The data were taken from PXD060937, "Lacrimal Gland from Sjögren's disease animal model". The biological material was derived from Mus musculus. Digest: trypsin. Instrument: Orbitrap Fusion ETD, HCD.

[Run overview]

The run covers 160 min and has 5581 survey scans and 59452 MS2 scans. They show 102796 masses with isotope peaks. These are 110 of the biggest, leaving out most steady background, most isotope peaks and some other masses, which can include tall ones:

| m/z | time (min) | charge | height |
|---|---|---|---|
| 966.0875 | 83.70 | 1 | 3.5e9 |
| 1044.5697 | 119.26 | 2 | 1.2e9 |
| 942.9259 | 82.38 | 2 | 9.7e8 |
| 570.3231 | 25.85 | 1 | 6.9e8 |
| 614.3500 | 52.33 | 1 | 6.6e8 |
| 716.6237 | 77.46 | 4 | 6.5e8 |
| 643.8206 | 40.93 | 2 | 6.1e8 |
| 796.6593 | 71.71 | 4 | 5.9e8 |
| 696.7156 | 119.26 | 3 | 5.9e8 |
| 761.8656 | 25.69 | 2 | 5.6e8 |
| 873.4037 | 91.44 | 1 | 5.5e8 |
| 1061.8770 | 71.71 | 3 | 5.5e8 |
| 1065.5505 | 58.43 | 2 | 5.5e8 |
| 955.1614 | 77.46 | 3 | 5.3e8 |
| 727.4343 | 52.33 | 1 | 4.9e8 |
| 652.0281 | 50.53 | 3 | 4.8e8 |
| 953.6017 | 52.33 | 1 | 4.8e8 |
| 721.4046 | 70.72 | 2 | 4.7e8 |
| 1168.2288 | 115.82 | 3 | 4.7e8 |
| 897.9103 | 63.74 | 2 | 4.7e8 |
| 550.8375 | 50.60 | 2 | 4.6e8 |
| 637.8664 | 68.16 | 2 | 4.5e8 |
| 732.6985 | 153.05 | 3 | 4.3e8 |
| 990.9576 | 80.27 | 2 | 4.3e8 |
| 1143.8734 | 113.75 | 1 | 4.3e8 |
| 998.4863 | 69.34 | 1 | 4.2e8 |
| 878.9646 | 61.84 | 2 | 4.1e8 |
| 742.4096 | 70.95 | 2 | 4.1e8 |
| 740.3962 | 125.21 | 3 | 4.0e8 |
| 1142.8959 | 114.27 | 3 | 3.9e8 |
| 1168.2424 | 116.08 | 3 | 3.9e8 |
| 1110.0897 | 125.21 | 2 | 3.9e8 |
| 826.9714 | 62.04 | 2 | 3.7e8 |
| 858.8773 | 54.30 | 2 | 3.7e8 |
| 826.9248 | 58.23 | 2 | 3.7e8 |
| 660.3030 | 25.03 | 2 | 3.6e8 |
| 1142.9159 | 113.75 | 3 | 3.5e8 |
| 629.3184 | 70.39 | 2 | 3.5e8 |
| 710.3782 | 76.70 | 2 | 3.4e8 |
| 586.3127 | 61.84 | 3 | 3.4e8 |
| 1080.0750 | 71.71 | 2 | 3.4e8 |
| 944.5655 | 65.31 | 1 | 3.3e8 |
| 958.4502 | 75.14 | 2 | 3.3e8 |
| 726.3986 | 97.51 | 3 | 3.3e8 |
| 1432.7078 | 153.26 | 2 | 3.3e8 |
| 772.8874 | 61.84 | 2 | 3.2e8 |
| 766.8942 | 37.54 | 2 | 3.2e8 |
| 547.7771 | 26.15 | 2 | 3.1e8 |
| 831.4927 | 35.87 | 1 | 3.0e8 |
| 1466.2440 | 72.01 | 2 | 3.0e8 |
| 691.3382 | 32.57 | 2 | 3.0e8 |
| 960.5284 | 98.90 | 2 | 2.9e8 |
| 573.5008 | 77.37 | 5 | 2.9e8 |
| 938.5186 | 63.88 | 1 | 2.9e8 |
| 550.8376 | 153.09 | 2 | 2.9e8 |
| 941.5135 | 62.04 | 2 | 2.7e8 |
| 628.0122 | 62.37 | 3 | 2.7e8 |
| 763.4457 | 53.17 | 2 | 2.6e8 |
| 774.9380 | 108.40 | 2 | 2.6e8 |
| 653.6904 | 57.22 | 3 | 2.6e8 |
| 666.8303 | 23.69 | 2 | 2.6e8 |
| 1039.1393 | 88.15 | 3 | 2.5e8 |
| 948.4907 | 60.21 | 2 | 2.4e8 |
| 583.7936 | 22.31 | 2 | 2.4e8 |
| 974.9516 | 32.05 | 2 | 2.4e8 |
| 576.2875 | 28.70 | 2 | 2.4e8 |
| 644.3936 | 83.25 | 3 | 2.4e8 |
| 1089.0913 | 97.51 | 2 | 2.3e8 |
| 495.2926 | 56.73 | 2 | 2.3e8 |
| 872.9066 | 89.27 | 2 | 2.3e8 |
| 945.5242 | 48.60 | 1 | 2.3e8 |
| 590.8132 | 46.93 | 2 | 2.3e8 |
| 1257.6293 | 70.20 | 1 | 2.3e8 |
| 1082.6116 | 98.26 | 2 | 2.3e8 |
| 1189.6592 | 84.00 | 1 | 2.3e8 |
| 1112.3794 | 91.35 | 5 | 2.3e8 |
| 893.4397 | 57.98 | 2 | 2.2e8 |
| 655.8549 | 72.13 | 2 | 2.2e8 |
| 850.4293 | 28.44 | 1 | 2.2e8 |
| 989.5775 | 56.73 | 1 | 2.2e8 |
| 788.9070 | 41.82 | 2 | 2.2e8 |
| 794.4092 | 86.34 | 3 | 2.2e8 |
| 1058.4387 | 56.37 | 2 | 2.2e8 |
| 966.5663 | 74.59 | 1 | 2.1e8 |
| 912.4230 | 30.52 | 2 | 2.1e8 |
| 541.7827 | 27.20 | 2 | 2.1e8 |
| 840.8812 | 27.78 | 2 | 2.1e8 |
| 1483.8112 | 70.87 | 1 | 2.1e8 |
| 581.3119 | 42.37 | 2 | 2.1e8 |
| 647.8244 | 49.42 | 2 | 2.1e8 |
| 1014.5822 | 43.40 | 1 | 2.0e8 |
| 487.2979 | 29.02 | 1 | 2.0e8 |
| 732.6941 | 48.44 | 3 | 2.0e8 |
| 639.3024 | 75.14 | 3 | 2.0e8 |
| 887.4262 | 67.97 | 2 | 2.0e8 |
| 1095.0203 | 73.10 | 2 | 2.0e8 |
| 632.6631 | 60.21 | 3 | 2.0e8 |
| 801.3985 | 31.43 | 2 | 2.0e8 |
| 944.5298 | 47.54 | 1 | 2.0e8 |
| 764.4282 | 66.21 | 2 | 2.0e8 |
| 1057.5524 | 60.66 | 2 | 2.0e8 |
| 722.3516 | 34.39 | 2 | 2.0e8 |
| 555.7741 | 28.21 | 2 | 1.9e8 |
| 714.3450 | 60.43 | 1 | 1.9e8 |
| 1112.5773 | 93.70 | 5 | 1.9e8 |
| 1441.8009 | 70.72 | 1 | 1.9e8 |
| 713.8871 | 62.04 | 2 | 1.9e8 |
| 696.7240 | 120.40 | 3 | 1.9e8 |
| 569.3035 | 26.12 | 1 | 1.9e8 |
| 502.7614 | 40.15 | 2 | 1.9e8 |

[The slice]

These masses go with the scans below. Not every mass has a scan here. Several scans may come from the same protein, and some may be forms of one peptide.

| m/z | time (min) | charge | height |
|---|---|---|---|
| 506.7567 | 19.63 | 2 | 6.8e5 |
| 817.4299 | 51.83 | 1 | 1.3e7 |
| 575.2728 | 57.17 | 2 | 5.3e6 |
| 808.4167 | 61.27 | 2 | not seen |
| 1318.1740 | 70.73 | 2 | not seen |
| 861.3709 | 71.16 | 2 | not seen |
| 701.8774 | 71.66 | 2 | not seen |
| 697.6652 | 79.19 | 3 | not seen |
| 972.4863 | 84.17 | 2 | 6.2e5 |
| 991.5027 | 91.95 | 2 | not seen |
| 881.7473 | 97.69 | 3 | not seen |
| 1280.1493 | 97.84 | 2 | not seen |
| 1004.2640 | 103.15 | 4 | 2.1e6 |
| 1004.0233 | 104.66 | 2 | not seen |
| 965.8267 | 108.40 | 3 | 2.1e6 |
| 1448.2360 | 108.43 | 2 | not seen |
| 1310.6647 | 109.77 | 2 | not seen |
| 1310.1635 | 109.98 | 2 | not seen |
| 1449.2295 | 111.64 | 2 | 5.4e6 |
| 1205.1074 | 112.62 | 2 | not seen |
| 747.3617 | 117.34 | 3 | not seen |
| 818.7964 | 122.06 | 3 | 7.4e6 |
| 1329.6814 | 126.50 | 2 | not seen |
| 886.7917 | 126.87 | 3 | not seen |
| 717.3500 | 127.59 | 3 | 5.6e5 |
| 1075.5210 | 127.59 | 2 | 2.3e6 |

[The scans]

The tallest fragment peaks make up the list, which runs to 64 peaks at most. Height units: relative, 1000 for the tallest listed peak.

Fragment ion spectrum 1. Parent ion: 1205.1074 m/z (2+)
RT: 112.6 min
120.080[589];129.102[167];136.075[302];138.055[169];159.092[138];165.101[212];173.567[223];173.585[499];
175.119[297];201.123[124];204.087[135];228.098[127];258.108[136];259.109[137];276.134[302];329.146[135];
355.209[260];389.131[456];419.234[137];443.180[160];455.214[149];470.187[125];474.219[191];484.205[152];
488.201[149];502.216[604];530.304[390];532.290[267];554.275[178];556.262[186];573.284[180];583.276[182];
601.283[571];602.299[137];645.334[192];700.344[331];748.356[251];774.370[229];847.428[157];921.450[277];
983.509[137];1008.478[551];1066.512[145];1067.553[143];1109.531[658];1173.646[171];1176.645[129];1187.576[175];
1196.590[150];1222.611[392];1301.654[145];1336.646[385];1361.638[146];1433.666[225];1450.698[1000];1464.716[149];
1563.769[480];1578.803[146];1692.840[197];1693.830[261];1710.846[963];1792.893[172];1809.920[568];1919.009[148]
Best match: SDADLVVFLNNLTSFQDQLNR
Probability: 90%
From: a variant or close relative of 2'-5'-oligoadenylate synthase 1A (Oas1a, P11928)
Ions assigned:
immonium F 120.08
y1 175.12
b4 389.13
a5 474.22
b5-H2O 484.21
b5 502.22
y4 530.30
b6-H2O 583.28
b6 601.28
y5 645.33
b7 700.34
b8 847.43
prec-NH3²⁺ 1196.59
b12 1301.65
y14-NH3 1692.84
y14-NH3 13C 1693.83

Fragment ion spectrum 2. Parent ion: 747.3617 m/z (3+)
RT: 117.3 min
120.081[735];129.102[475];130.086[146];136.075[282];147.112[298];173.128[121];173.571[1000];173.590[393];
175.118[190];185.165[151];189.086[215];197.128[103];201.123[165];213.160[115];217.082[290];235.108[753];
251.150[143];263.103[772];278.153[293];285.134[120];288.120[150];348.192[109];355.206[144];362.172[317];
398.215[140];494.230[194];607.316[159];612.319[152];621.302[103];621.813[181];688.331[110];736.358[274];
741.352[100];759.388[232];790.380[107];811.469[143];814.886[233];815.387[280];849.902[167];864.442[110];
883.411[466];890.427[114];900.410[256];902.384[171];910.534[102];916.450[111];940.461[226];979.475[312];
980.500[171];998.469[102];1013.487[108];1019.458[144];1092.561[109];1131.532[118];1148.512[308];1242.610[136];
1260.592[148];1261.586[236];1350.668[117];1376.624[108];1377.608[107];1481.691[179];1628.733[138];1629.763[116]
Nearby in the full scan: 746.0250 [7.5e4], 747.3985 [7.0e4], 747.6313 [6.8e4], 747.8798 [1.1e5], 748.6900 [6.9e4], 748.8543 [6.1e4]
Best match: DFVIHFMEEIDKEISEMK
Probability: 99%
From: Actin-related protein 2/3 complex subunit 4 (Arpc4, P59999)
Ions assigned:
immonium F 120.08
y1-H2O 129.10
y1-NH3 130.09
y1 147.11
IS-CO internal 173.13
VI-CO internal 185.17
SE-CO internal 189.09
IS internal 201.12
VI internal 213.16
SE internal 217.08
a2 235.11
IH internal 251.15
b2 263.10
y2 278.15
HF internal 285.13
b3 362.17
y4 494.23
y5 607.32
b5 612.32
y6 736.36
y12²⁺ 741.35
b6 759.39
y13²⁺ 814.89
y13²⁺ 13C 815.39
y7 864.44
y14²⁺ 883.41
b7 890.43
y8 979.48
y16-H2O²⁺ 980.50
b8 1019.46
y9 1092.56
b9 1148.51
b10 1261.59
y11 1350.67
b11 1376.62
y12 1481.69
y13 1628.73

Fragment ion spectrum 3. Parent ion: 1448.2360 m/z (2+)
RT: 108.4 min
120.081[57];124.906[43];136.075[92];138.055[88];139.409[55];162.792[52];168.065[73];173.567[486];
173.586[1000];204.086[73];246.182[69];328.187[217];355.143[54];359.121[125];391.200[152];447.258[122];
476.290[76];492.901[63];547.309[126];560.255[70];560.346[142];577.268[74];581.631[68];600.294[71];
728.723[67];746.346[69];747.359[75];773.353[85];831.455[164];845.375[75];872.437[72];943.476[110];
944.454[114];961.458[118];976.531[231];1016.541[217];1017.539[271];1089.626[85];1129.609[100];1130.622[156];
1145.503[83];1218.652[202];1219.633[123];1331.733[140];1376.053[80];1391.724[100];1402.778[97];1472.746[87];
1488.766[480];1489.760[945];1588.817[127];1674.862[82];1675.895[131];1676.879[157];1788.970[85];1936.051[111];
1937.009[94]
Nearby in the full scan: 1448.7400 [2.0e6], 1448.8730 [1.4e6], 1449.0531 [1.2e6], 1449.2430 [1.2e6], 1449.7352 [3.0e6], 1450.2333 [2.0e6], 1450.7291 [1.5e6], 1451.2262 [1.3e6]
Best match: GLYGINEDVFLSVPC[Methylthio]ILGQNGISDVVK
Probability: 90%
From: L-lactate dehydrogenase A chain (Ldha, P06151)
Ions assigned:
immonium F 120.08
immonium Y 136.08
y2 246.18
NED internal 359.12
b4 391.20
LYGI internal 447.26
y5 547.31
b7 747.36
y8 831.46
b8-NH3 845.38
b9-NH3 944.45
b9 961.46
y10 1016.54
y19²⁺ 1017.54
y11 1129.61
y13 1391.72
y14 1488.77
y16 1674.86

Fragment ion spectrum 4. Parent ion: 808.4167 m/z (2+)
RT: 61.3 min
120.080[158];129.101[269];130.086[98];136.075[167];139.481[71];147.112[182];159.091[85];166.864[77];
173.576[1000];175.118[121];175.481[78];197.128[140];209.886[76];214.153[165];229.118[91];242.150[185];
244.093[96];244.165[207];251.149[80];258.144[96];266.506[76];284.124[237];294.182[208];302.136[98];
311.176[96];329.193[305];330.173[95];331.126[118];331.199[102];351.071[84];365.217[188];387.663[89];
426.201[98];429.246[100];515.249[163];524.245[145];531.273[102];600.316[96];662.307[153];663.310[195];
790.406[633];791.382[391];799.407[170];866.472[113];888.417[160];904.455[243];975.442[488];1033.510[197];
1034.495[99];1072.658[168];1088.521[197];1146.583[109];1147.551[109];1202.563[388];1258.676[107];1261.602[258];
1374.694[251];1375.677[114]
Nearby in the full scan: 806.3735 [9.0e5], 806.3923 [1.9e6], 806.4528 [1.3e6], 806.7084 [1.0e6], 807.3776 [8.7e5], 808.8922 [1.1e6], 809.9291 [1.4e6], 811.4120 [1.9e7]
Best match: QLLDLELQSQGESR
Probability: 99%
From: Cysteine sulfinic acid decarboxylase (Csad, Q9DBE0)
Ions assigned:
y1 175.12
a2 214.15
b2 242.15
y6 663.31
y7 791.38
prec-H2O²⁺ 799.41
y8 904.46
y9 1033.51
y10 1146.58
y11 1261.60
y12 1374.69

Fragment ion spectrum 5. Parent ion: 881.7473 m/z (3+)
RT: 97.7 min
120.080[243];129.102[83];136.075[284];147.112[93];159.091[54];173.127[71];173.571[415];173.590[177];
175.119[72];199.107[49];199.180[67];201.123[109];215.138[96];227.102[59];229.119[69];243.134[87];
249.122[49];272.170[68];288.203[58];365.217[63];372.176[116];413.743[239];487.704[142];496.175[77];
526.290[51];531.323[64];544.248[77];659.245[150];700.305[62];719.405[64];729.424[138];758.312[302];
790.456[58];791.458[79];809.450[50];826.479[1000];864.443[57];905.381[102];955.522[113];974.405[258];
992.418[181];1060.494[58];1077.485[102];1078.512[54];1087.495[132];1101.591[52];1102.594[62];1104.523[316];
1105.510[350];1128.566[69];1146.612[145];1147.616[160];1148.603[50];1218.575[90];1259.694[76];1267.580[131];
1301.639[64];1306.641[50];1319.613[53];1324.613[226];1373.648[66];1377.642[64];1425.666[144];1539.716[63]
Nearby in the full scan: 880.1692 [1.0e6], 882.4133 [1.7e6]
Best match: HGGEDYVFSLLTGYC[Methylthio]EPPTGVSLR
Probability: 99%
From: Cytochrome c1, heme protein, mitochondrial (Cyc1, Q9D0M3)
Ions assigned:
immonium F 120.08
immonium Y 136.08
SL-CO internal 173.13
y1 175.12
PT internal 199.11
SL internal 201.12
LT internal 215.14
EP internal 227.10
y2 288.20
y7²⁺ 365.22
y8²⁺ 413.74
b9-H2O²⁺ 487.70
b5 496.18
y5 531.32
b10-H2O²⁺ 544.25
b6 659.25
y7 729.42
b7 758.31
y8-NH3 809.45
y8 826.48
b8 905.38
y9 955.52
b9-H2O 974.41
b9 992.42
b10-H2O 1087.50
y10 1104.52
b10 1105.51
b11 1218.58
y11 1267.58
b12-H2O 1301.64
b12 1319.61
y12 1324.61
y13 1425.67
b14 1539.72

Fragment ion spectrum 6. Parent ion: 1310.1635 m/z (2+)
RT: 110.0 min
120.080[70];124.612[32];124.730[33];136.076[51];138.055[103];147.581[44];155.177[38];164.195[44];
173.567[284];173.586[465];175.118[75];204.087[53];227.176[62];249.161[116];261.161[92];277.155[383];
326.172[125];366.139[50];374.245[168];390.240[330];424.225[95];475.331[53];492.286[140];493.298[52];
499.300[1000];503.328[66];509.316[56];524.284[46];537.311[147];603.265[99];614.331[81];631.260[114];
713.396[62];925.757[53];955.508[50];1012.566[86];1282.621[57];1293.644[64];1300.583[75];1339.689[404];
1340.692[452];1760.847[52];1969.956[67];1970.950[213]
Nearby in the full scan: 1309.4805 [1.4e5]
Best match: LYILFPLDC[Methylthio]GVPDN[Deamidated]LSVVDPNIR
Probability: 85%
From: Stimulator of interferon genes protein (Sting1, Q3TBT3)
Ions assigned:
immonium F 120.08
immonium Y 136.08
y1 175.12
IL internal 227.18
a2 249.16
LF internal 261.16
b2 277.16
PLD internal 326.17
ILF internal 374.25
b3 390.24
a4 475.33
y4 499.30
b4 503.33
YILF internal 537.31
y5 614.33
PLDC[Methylthio]GV internal 631.26
y6 713.40
y9 1012.57
y12 1339.69
y12 13C 1340.69
y18 1969.96

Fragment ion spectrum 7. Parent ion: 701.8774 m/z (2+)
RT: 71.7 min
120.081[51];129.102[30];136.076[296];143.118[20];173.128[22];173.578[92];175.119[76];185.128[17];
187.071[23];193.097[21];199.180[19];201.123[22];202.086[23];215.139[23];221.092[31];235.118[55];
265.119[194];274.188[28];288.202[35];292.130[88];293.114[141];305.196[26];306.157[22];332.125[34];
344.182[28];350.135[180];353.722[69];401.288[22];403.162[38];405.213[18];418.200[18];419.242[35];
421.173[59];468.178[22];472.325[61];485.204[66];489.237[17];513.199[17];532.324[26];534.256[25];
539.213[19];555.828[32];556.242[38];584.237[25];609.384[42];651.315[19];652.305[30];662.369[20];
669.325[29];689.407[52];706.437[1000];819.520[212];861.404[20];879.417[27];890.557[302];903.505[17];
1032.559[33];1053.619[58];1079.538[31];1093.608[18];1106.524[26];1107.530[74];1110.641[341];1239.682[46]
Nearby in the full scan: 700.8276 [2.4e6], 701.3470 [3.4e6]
Best match: none found

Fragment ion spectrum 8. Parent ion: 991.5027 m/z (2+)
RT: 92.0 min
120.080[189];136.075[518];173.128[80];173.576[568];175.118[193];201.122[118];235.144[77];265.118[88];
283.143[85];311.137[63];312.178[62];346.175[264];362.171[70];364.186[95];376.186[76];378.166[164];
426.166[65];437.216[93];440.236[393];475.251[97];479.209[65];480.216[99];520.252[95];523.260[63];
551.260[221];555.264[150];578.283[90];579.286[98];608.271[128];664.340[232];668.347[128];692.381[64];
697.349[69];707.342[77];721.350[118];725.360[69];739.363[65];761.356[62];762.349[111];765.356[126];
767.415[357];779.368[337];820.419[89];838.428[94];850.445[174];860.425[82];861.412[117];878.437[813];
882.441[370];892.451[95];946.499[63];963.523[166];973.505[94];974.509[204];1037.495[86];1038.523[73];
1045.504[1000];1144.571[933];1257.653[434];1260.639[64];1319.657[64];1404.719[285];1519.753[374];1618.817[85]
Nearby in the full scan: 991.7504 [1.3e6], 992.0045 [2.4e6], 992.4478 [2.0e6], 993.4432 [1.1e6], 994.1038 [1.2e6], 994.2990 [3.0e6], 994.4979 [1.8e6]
Best match: VTYVDFLVYDVLDQHR
Probability: 99%
From: Glutathione S-transferase Mu 2 (Gstm2, P15626)
Ions assigned:
immonium F 120.08
immonium Y 136.08
a2 173.13
y1 175.12
b2 201.12
TY internal 265.12
y2 312.18
b3-H2O 346.18
VDF internal 362.17
b3 364.19
DFL internal 376.19
YVD internal 378.17
y3 440.24
VDFL internal 475.25
y8²⁺ 523.26
y4 555.26
b5 578.28
y5 668.35
b6-H2O 707.34
b6 725.36
y6 767.42
b7-H2O 820.42
b7 838.43
y7 882.44
y8 1045.50
y9 1144.57
y10 1257.65
y11 1404.72
y12 1519.75
y13 1618.82

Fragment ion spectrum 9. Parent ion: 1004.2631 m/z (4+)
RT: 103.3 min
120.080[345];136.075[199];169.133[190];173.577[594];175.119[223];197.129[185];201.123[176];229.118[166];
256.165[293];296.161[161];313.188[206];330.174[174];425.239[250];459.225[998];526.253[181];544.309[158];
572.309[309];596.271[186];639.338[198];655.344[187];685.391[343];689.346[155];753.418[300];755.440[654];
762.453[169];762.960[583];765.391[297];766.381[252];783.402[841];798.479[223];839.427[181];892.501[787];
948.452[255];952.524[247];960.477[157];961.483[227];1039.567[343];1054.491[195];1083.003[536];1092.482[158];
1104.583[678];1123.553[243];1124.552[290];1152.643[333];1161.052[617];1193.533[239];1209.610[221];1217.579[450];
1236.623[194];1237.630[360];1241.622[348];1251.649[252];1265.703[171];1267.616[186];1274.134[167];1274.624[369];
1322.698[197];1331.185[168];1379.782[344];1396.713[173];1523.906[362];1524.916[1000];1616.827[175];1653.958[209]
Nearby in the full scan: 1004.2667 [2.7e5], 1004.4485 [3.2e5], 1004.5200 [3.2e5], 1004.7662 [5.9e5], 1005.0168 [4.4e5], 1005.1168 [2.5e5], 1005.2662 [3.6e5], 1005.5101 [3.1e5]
Best match: QALQGDAVPVFDLLILGVGPDGHTC[Methylthio]SLFPDHPLLQER
Probability: 90%
From: 6-phosphogluconolactonase (Pgls, Q9CQ60)
Ions assigned:
immonium F 120.08
y1 175.12
b3-NH3 296.16
b3 313.19
PVFD internal 459.23
PVFDL internal 572.31
b6-NH3 596.27
PVFDLL internal 685.39
y6 755.44
b8-H2O 765.39
b8-NH3 766.38
b8 783.40
y7 892.50
y16²⁺ 948.45
y18²⁺ 1054.49
y19²⁺ 1083.00
y9 1104.58
y21²⁺ 1161.05
y22²⁺ 1217.58
b35³⁺ 1237.63
b12 1241.62
y10 1251.65
y23²⁺ 1274.13

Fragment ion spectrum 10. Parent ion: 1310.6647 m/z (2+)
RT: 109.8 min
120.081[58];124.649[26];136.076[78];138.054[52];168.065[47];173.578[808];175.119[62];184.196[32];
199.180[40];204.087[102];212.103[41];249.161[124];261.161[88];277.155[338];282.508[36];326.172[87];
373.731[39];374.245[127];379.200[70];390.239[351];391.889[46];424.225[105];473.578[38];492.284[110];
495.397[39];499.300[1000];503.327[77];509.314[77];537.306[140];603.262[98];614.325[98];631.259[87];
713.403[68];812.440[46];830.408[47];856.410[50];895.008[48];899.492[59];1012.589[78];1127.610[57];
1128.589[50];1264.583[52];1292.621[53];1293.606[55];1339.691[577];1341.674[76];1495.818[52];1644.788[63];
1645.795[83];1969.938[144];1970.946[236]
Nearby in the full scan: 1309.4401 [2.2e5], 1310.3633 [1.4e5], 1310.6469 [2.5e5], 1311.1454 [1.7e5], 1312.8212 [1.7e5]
Best match: LYILFPLDC[Methylthio]GVPDN[Deamidated]LSVVDPNIR picked at isotope +1
Probability: 90%
From: Stimulator of interferon genes protein (Sting1, Q3TBT3)
Ions assigned:
immonium F 120.08
immonium Y 136.08
y1 175.12
PN internal 212.10
a2 249.16
LF internal 261.16
b2 277.16
PLD internal 326.17
ILF internal 374.25
b3 390.24
y4 499.30
b4 503.33
YILF internal 537.31
y5 614.33
PLDC[Methylthio]GV internal 631.26
y6 713.40
y8 899.49
y9 1012.59
y10 1127.61
y12 1339.69
y15 1644.79
y15 13C 1645.80
y18 1969.94
y18 13C 1970.95

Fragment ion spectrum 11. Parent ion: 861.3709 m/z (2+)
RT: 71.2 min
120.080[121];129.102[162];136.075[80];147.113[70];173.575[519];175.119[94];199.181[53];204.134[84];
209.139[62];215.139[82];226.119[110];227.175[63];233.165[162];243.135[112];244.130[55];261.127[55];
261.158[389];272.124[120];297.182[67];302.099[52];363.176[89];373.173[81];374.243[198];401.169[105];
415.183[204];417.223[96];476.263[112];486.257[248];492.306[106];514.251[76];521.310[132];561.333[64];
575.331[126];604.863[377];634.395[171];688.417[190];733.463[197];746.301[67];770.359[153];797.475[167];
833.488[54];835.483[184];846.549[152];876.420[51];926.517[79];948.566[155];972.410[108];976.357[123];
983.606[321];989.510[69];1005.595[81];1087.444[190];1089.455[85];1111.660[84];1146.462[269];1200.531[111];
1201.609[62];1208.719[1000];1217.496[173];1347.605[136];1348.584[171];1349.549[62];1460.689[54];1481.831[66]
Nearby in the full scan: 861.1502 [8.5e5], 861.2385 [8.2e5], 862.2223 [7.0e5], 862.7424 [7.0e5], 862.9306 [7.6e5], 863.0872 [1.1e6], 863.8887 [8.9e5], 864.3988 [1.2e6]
Best match: LLMM[Oxidation]AGIDDC[Methylthio]YTSAR
Probability: 75%
Alternative assignments: LLM[Oxidation]MAGIDDC[Methylthio]YTSAR (15%)
These differ only in where the modification sits.
From: Small ribosomal subunit protein uS5 (Rps2, P25444)
Ions assigned, taking the likeliest candidate:
immonium Y 136.08
y1 175.12
a2 199.18
b2 227.18
y6 746.30
y8 976.36
y9 1089.46
y10 1146.46
y11 1217.50

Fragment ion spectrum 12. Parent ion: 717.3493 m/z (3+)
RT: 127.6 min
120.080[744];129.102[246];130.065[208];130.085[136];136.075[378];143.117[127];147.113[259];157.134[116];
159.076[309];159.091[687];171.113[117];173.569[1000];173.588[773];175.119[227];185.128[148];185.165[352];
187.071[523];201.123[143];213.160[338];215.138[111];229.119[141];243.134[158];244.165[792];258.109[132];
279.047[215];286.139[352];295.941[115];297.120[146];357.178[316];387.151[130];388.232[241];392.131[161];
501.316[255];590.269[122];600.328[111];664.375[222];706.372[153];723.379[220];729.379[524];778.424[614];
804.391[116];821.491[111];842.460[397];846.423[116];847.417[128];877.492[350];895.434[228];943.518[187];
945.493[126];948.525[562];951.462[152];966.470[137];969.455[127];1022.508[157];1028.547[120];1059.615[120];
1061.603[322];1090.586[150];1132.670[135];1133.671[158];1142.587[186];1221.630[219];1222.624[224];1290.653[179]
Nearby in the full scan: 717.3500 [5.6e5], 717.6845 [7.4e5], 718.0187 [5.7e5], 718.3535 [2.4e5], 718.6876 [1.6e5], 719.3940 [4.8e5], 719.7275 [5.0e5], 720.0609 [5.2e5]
Best match: DAVALC[Methylthio]ELFNWLEQEVPK
Probability: 99%
From: Xaa-Pro aminopeptidase 1 (Xpnpep1, Q6P1B1)
Ions assigned:
immonium F 120.08
y1-H2O 129.10
y1-NH3 130.09
y1 147.11
a2 159.08
immonium W 159.09
b2 187.07
y2 244.17
b3 286.14
b4 357.18
EQE internal 387.15
LC[Methylthio]E internal 392.13
y5 600.33
y6 729.38
y7 842.46
y8 1028.55
y9 1142.59
Likely co-fragmented peptide: EANFEENWAIAVNYLAAAR (3+, m/z 718.02): y1 175.12, y4 388.23, y5 501.32, y6 664.38, y7 778.42, y8 877.49, y9 948.53, y10 1061.60

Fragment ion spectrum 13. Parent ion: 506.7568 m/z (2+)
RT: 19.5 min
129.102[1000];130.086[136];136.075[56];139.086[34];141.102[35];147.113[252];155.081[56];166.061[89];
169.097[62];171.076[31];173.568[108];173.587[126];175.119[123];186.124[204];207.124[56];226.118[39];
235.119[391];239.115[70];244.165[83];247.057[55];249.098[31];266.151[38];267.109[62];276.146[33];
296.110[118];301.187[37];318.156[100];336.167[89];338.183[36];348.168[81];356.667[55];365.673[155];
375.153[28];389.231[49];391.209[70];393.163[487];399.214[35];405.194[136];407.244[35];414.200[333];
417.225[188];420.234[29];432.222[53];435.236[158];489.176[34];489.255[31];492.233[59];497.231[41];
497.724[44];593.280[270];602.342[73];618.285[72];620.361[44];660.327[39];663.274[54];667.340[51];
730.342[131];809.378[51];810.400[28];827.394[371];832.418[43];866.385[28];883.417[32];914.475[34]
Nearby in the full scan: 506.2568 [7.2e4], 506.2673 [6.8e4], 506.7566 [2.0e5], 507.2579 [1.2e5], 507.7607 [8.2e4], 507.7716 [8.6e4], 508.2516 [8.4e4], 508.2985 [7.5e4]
Best match: GKPHTVPC[Methylthio]K
Probability: 99%
From: Small ribosomal subunit protein uS5 (Rps2, P25444)
Ions assigned:
y1-H2O 129.10
y1-NH3 130.09
y1 147.11
b2-NH3 169.10
b2 186.12
PH-CO internal 207.12
PH internal 235.12
HT internal 239.12
PC[Methylthio] internal 247.06
b3-NH3 266.15
y2 296.11
PHT-H2O internal 318.16
PHT internal 336.17
HTV internal 338.18
y6-H2O²⁺ 356.67
y6²⁺ 365.67
y3-H2O 375.15
y3 393.16
y7-H2O²⁺ 405.19
y7²⁺ 414.20
b4 420.23
PHTV internal 435.24
y4 492.23
y5 593.28
b6-H2O 602.34
b6 620.36
y6 730.34
y7-H2O 809.38
y7 827.39

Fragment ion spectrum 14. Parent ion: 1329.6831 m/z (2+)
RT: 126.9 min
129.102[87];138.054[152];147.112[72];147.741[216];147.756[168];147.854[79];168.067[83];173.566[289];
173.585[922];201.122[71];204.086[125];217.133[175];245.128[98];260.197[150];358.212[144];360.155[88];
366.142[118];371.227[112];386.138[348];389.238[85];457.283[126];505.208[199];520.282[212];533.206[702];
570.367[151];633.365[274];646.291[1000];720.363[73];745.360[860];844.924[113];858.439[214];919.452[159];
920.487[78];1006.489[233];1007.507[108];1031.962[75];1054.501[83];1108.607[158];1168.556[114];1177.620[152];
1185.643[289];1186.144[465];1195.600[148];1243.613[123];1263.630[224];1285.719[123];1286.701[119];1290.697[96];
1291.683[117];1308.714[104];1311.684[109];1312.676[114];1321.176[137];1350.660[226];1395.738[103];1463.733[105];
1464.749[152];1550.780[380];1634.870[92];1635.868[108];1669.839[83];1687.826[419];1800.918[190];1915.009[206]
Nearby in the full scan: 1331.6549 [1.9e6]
Best match: [Acetyl]-MDPFLVLLHSLSGSLSGNDLMELK
Probability: 99%
From: FAS-associated death domain protein (Fadd, Q61160)
Ions assigned:
y1-H2O 129.10
y1 147.11
SL internal 201.12
PF-CO internal 217.13
PF internal 245.13
y2 260.20
PFL internal 358.21
DPF internal 360.16
y3-H2O 371.23
b3 386.14
y3 389.24
PFLV internal 457.28
y4 520.28
b4 533.21
PFLVL internal 570.37
y5 633.37
b5 646.29
b6 745.36
b7 858.44
y8 919.45
y9 1006.49
b10-H2O 1177.62
y22²⁺ 1185.64
y22²⁺ 13C 1186.14
y12 1263.63
b11-H2O 1290.70
b11 1308.71
prec-NH3²⁺ 1321.18
y13 1350.66
b12 1395.74
y14 1463.73
y15 1550.78
b15-H2O 1634.87
b15-H2O 13C 1635.87
y16-H2O 1669.84
y16 1687.83
y17 1800.92

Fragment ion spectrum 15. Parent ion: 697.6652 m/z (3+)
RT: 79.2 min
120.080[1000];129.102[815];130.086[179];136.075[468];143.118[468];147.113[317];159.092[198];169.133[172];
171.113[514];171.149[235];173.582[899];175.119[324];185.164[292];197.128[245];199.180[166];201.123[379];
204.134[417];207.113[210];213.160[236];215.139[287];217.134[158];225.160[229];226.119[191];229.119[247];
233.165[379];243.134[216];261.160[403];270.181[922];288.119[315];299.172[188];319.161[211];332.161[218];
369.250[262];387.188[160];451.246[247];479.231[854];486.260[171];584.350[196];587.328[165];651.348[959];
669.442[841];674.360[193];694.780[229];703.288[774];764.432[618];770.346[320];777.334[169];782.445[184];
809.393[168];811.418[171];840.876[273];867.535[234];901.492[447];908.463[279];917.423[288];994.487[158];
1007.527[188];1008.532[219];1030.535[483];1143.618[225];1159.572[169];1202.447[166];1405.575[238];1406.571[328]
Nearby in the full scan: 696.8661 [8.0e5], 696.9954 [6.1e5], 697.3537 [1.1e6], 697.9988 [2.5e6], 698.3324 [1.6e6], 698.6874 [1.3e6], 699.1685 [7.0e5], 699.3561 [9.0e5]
Best match: GLVVLGFPC[Methylthio]NQFGHQEN[Deamidated]GK
Probability: 99%
From: Glutathione peroxidase 1 (Gpx1, P11352)
Ions assigned:
immonium F 120.08
y1-H2O 129.10
y1-NH3 130.09
a2 143.12
y1 147.11
b2 171.11
y2 204.13
b3 270.18
y3 319.16
b4 369.25
y12-NH3²⁺ 694.78
y12²⁺ 703.29
y7 770.35
y8 917.42
y12 1405.58
y12 13C 1406.57

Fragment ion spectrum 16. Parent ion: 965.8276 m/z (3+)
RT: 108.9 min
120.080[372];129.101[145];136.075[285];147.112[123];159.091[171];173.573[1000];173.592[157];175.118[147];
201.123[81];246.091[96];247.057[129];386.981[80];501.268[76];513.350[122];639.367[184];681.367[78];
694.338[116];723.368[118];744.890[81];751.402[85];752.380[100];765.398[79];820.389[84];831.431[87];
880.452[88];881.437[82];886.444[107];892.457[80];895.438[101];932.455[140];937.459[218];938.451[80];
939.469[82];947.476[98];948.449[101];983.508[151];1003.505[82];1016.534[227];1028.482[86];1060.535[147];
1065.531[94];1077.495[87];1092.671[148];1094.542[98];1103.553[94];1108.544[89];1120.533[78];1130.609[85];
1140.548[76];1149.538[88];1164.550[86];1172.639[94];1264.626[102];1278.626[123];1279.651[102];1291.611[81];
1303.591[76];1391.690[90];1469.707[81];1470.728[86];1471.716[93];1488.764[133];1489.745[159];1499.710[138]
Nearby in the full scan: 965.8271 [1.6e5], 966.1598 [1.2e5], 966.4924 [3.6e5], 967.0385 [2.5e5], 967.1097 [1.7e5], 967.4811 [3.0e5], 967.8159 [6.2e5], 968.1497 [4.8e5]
Best match: GLYGINEDVFLSVPC[Methylthio]ILGQNGISDVVK
Probability: 60%
From: L-lactate dehydrogenase A chain (Ldha, P06151), if the peptide is right
Ions assigned:
immonium F 120.08
y1-H2O 129.10
immonium Y 136.08
y1 147.11
y14²⁺ 744.89
y10 1016.53
b10 1108.54
b12-NH3 1291.61
y13 1391.69
y14-H2O 1470.73
y14-NH3 1471.72
y14 1488.76

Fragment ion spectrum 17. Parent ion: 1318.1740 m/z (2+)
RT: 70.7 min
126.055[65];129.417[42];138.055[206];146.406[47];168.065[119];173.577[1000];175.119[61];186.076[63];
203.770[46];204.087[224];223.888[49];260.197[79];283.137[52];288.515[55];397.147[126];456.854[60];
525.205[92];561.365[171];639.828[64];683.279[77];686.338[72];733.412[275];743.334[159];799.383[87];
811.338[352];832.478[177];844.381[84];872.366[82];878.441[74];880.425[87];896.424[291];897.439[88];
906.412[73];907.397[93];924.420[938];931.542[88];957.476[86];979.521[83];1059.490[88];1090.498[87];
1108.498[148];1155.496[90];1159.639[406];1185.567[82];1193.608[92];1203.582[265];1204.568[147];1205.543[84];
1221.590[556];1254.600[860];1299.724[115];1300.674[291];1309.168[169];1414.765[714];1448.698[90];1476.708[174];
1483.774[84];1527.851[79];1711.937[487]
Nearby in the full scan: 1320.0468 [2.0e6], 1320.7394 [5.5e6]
Best match: HSGN[Deamidated]QTGQLPSLPSAPMVVGDSTILK
Probability: 90%
From: Peptide-N(4)-(N-acetyl-beta-glucosaminyl)asparagine amidase (Ngly1, Q9JI78)
Ions assigned:
y2 260.20
b4 397.15
b5 525.21
y5 561.37
b7 683.28
y7 733.41
b8 811.34
y8 832.48
b17-NH3²⁺ 844.38
a9 896.42
b9-H2O 906.41
b9-NH3 907.40
b9 924.42
y9 931.54
b11-H2O 1090.50
b11 1108.50
y11 1159.64
b12-H2O 1203.58
b12-NH3 1204.57
b12 1221.59
y13-NH3 1300.67
prec-H2O²⁺ 1309.17
y14 1414.77
b15 1476.71
y15 1527.85
y17 1711.94

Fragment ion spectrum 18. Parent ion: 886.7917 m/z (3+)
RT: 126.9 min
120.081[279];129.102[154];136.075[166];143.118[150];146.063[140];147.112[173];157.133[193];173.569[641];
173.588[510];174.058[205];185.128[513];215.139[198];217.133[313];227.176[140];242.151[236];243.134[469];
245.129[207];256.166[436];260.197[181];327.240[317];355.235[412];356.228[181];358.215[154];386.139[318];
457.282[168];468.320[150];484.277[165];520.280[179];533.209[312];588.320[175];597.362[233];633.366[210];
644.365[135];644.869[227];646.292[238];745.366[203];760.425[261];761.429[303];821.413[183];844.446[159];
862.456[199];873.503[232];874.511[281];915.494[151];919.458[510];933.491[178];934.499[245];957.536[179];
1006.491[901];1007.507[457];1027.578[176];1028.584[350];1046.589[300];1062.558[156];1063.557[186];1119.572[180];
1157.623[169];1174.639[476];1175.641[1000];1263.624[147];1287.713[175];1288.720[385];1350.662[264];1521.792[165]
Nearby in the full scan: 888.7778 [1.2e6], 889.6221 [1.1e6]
The same neutral mass as scan 14, in a different charge state and at about the same time. Recurring here: scan 14's y1, y2, y4, y5, y8, y9, y12 and y13.
Best match: [Acetyl]-MDPFLVLLHSLSGSLSGNDLMELK
Probability: 99%
From: FAS-associated death domain protein (Fadd, Q61160)
Ions assigned:
immonium F 120.08
y1-H2O 129.10
a1 146.06
y1 147.11
b1 174.06
y2 260.20
PFL internal 358.22
b3 386.14
PFLV internal 457.28
y4 520.28
b4 533.21
y5 633.37
b5 646.29
b6 745.37
y8 919.46
y9 1006.49
y10 1119.57
y12 1263.62
y13 1350.66
b14-H2O 1521.79

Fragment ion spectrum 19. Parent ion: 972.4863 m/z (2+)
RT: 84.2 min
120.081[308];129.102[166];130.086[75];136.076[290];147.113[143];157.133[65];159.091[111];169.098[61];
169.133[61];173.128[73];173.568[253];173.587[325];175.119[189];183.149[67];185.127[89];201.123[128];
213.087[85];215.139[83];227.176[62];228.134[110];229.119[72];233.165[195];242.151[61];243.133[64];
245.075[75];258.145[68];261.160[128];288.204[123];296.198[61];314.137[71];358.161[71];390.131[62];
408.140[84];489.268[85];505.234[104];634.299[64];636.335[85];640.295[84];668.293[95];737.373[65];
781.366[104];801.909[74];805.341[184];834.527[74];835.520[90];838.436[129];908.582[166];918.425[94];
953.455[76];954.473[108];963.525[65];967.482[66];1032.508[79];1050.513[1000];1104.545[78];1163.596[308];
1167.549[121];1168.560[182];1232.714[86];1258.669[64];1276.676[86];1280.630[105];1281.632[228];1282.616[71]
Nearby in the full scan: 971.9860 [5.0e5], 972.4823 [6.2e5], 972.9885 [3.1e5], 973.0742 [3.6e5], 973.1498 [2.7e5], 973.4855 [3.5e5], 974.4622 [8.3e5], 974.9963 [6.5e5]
Best match: FIEDYLLPDTTFGADVK
Probability: 99%
From: 2'-5'-oligoadenylate synthase 1A (Oas1a, P11928)
Ions assigned:
immonium F 120.08
y1-H2O 129.10
y1-NH3 130.09
immonium Y 136.08
y1 147.11
PD internal 213.09
IE-CO internal 215.14
LL internal 227.18
a2 233.17
IE internal 243.13
ED internal 245.08
b2 261.16
PDT internal 314.14
IED internal 358.16
EDY-H2O internal 390.13
EDY internal 408.14
y5 489.27
b4 505.23
y6 636.34
a5 640.30
b5 668.29
y7 737.37
b6 781.37
y8 838.44
y9 953.46
y10-H2O 1032.51
y10 1050.51
y11 1163.60
y12-H2O 1258.67
y12 1276.68

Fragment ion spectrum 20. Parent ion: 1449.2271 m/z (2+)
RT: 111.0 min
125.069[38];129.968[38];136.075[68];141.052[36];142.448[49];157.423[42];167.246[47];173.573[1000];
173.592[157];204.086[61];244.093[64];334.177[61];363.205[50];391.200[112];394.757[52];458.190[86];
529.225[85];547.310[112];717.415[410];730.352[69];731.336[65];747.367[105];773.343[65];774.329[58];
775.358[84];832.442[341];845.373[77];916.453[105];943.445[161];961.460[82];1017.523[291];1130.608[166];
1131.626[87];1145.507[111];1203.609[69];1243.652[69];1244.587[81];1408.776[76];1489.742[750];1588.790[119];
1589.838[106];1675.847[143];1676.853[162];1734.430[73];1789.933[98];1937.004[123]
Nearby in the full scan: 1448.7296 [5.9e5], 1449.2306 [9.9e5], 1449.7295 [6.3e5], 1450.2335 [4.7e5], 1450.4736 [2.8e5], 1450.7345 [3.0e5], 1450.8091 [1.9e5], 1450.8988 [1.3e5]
Best match: GLYGINEDVFLSVPC[Trioxidation]ILGQNGISDVVK
Probability: 35%
From: L-lactate dehydrogenase A chain (Ldha, P06151), if the peptide is right
Ions assigned:
immonium Y 136.08
b3 334.18
a4 363.21
b4 391.20
NEDV internal 458.19
y5 547.31
y7 717.42
b7-NH3 730.35
b7 747.37
b8-NH3 845.37
b9-H2O 943.45
b9 961.46
b11-H2O 1203.61
y15 1589.84
y16 1676.85
y17 1789.93
y18 1937.00

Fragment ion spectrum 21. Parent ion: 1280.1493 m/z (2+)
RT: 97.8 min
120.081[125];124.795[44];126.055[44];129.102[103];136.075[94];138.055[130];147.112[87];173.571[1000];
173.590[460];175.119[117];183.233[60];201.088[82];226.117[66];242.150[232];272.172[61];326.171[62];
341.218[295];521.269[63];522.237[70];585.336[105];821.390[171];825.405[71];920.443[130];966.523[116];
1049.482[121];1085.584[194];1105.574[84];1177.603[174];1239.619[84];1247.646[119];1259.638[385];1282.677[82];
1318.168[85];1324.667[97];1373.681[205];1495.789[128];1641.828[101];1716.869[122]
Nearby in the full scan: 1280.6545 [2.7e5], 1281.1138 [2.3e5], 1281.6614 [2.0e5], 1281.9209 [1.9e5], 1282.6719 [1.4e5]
Best match: IQVISQSSTELNPIEVAIDEMSR
Probability: 90%
From: Dedicator of cytokinesis protein 10 (Dock10, Q8BZN6)
Ions assigned:
y1 175.12
b2 242.15
b3 341.22
y4 522.24
y7 821.39
y8 920.44
y9 1049.48
y11 1259.64
b12-H2O 1282.68
y12 1373.68
y15 1716.87

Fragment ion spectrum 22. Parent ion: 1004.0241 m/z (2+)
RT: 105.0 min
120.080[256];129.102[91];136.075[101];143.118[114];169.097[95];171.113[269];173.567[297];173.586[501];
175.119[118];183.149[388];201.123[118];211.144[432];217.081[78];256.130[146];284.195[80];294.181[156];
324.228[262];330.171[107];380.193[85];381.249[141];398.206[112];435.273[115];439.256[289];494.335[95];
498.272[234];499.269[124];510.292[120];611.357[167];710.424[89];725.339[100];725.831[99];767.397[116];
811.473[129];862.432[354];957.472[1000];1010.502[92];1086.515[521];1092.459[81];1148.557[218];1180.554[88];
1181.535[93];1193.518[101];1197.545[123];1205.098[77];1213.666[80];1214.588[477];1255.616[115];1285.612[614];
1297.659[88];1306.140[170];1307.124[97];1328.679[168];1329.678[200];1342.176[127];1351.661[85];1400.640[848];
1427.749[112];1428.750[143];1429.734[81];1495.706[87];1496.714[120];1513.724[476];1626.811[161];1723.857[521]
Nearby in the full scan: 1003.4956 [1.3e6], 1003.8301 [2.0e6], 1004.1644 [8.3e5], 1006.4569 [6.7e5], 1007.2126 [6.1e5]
Best match: AVLPLLDAQEPC[Methylthio]YLLFR
Probability: 99%
From: Twinfilin-2 (Twf2, Q9Z0P5)
Ions assigned:
immonium F 120.08
immonium Y 136.08
a2 143.12
b2 171.11
y1 175.12
LP-CO internal 183.15
LP internal 211.14
b3 284.20
LPL internal 324.23
b4 381.25
y3 435.27
PLLD internal 439.26
b5 494.34
PLLDA internal 510.29
y14²⁺ 862.43
y7 957.47
y8 1086.52
y9-NH3 1197.55
y10 1285.61
y11 1400.64
y12-H2O 1495.71
y12-H2O 13C 1496.71
y12 1513.72
y13 1626.81
y14 1723.86

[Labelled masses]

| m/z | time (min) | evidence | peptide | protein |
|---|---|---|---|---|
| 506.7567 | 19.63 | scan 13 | GKPHTVPC[Methylthio]K | Rps2 |
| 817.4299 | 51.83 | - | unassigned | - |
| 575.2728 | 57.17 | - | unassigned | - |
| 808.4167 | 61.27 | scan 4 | QLLDLELQSQGESR | Csad |
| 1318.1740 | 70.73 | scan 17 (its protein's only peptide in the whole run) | HSGN[Deamidated]QTGQLPSLPSAPMVVGDSTILK | Ngly1 (rests on one peptide) |
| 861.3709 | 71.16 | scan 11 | LLMM[Oxidation]AGIDDC[Methylthio]YTSAR (site uncertain) | Rps2 |
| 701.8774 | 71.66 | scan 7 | unassigned | - |
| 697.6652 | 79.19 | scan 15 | GLVVLGFPC[Methylthio]NQFGHQEN[Deamidated]GK | Gpx1 |
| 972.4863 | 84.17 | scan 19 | FIEDYLLPDTTFGADVK | Oas1a |
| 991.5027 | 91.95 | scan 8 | VTYVDFLVYDVLDQHR | Gstm2 |
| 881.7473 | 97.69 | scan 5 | HGGEDYVFSLLTGYC[Methylthio]EPPTGVSLR | Cyc1 |
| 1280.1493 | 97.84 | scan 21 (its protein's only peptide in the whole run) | IQVISQSSTELNPIEVAIDEMSR | Dock10 (rests on one peptide) |
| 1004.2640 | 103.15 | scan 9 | QALQGDAVPVFDLLILGVGPDGHTC[Methylthio]SLFPDHPLLQER | Pgls |
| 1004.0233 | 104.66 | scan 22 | AVLPLLDAQEPC[Methylthio]YLLFR | Twf2 |
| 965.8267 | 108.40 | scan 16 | GLYGINEDVFLSVPC[Methylthio]ILGQNGISDVVK (uncertain) | Ldha, if the peptide is right |
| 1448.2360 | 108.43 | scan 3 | GLYGINEDVFLSVPC[Methylthio]ILGQNGISDVVK | Ldha |
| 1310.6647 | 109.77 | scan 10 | LYILFPLDC[Methylthio]GVPDN[Deamidated]LSVVDPNIR picked at isotope +1 | Sting1 |
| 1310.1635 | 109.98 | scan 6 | LYILFPLDC[Methylthio]GVPDN[Deamidated]LSVVDPNIR | Sting1 |
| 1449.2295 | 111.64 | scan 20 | GLYGINEDVFLSVPC[Trioxidation]ILGQNGISDVVK (only a guess) | Ldha, if the peptide is right |
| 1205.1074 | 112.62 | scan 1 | SDADLVVFLNNLTSFQDQLNR | a variant or close relative of Oas1a |
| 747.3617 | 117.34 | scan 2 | DFVIHFMEEIDKEISEMK | Arpc4 |
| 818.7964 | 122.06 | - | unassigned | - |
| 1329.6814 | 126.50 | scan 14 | [Acetyl]-MDPFLVLLHSLSGSLSGNDLMELK | Fadd |
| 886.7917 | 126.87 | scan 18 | [Acetyl]-MDPFLVLLHSLSGSLSGNDLMELK | Fadd |
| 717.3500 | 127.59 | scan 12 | DAVALC[Methylthio]ELFNWLEQEVPK | Xpnpep1 |
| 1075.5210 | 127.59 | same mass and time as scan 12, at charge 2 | DAVALC[Methylthio]ELFNWLEQEVPK | Xpnpep1 |

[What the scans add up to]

- Scans 1 and 19: 2 peptides of 2'-5'-oligoadenylate synthase 1A (Oas1a, P11928) or of its close relatives.
- Scans 11 and 13: 2 peptides of Small ribosomal subunit protein uS5 (Rps2, P25444). These scans cover residues 175-183 and 213-227 of its 293 residues.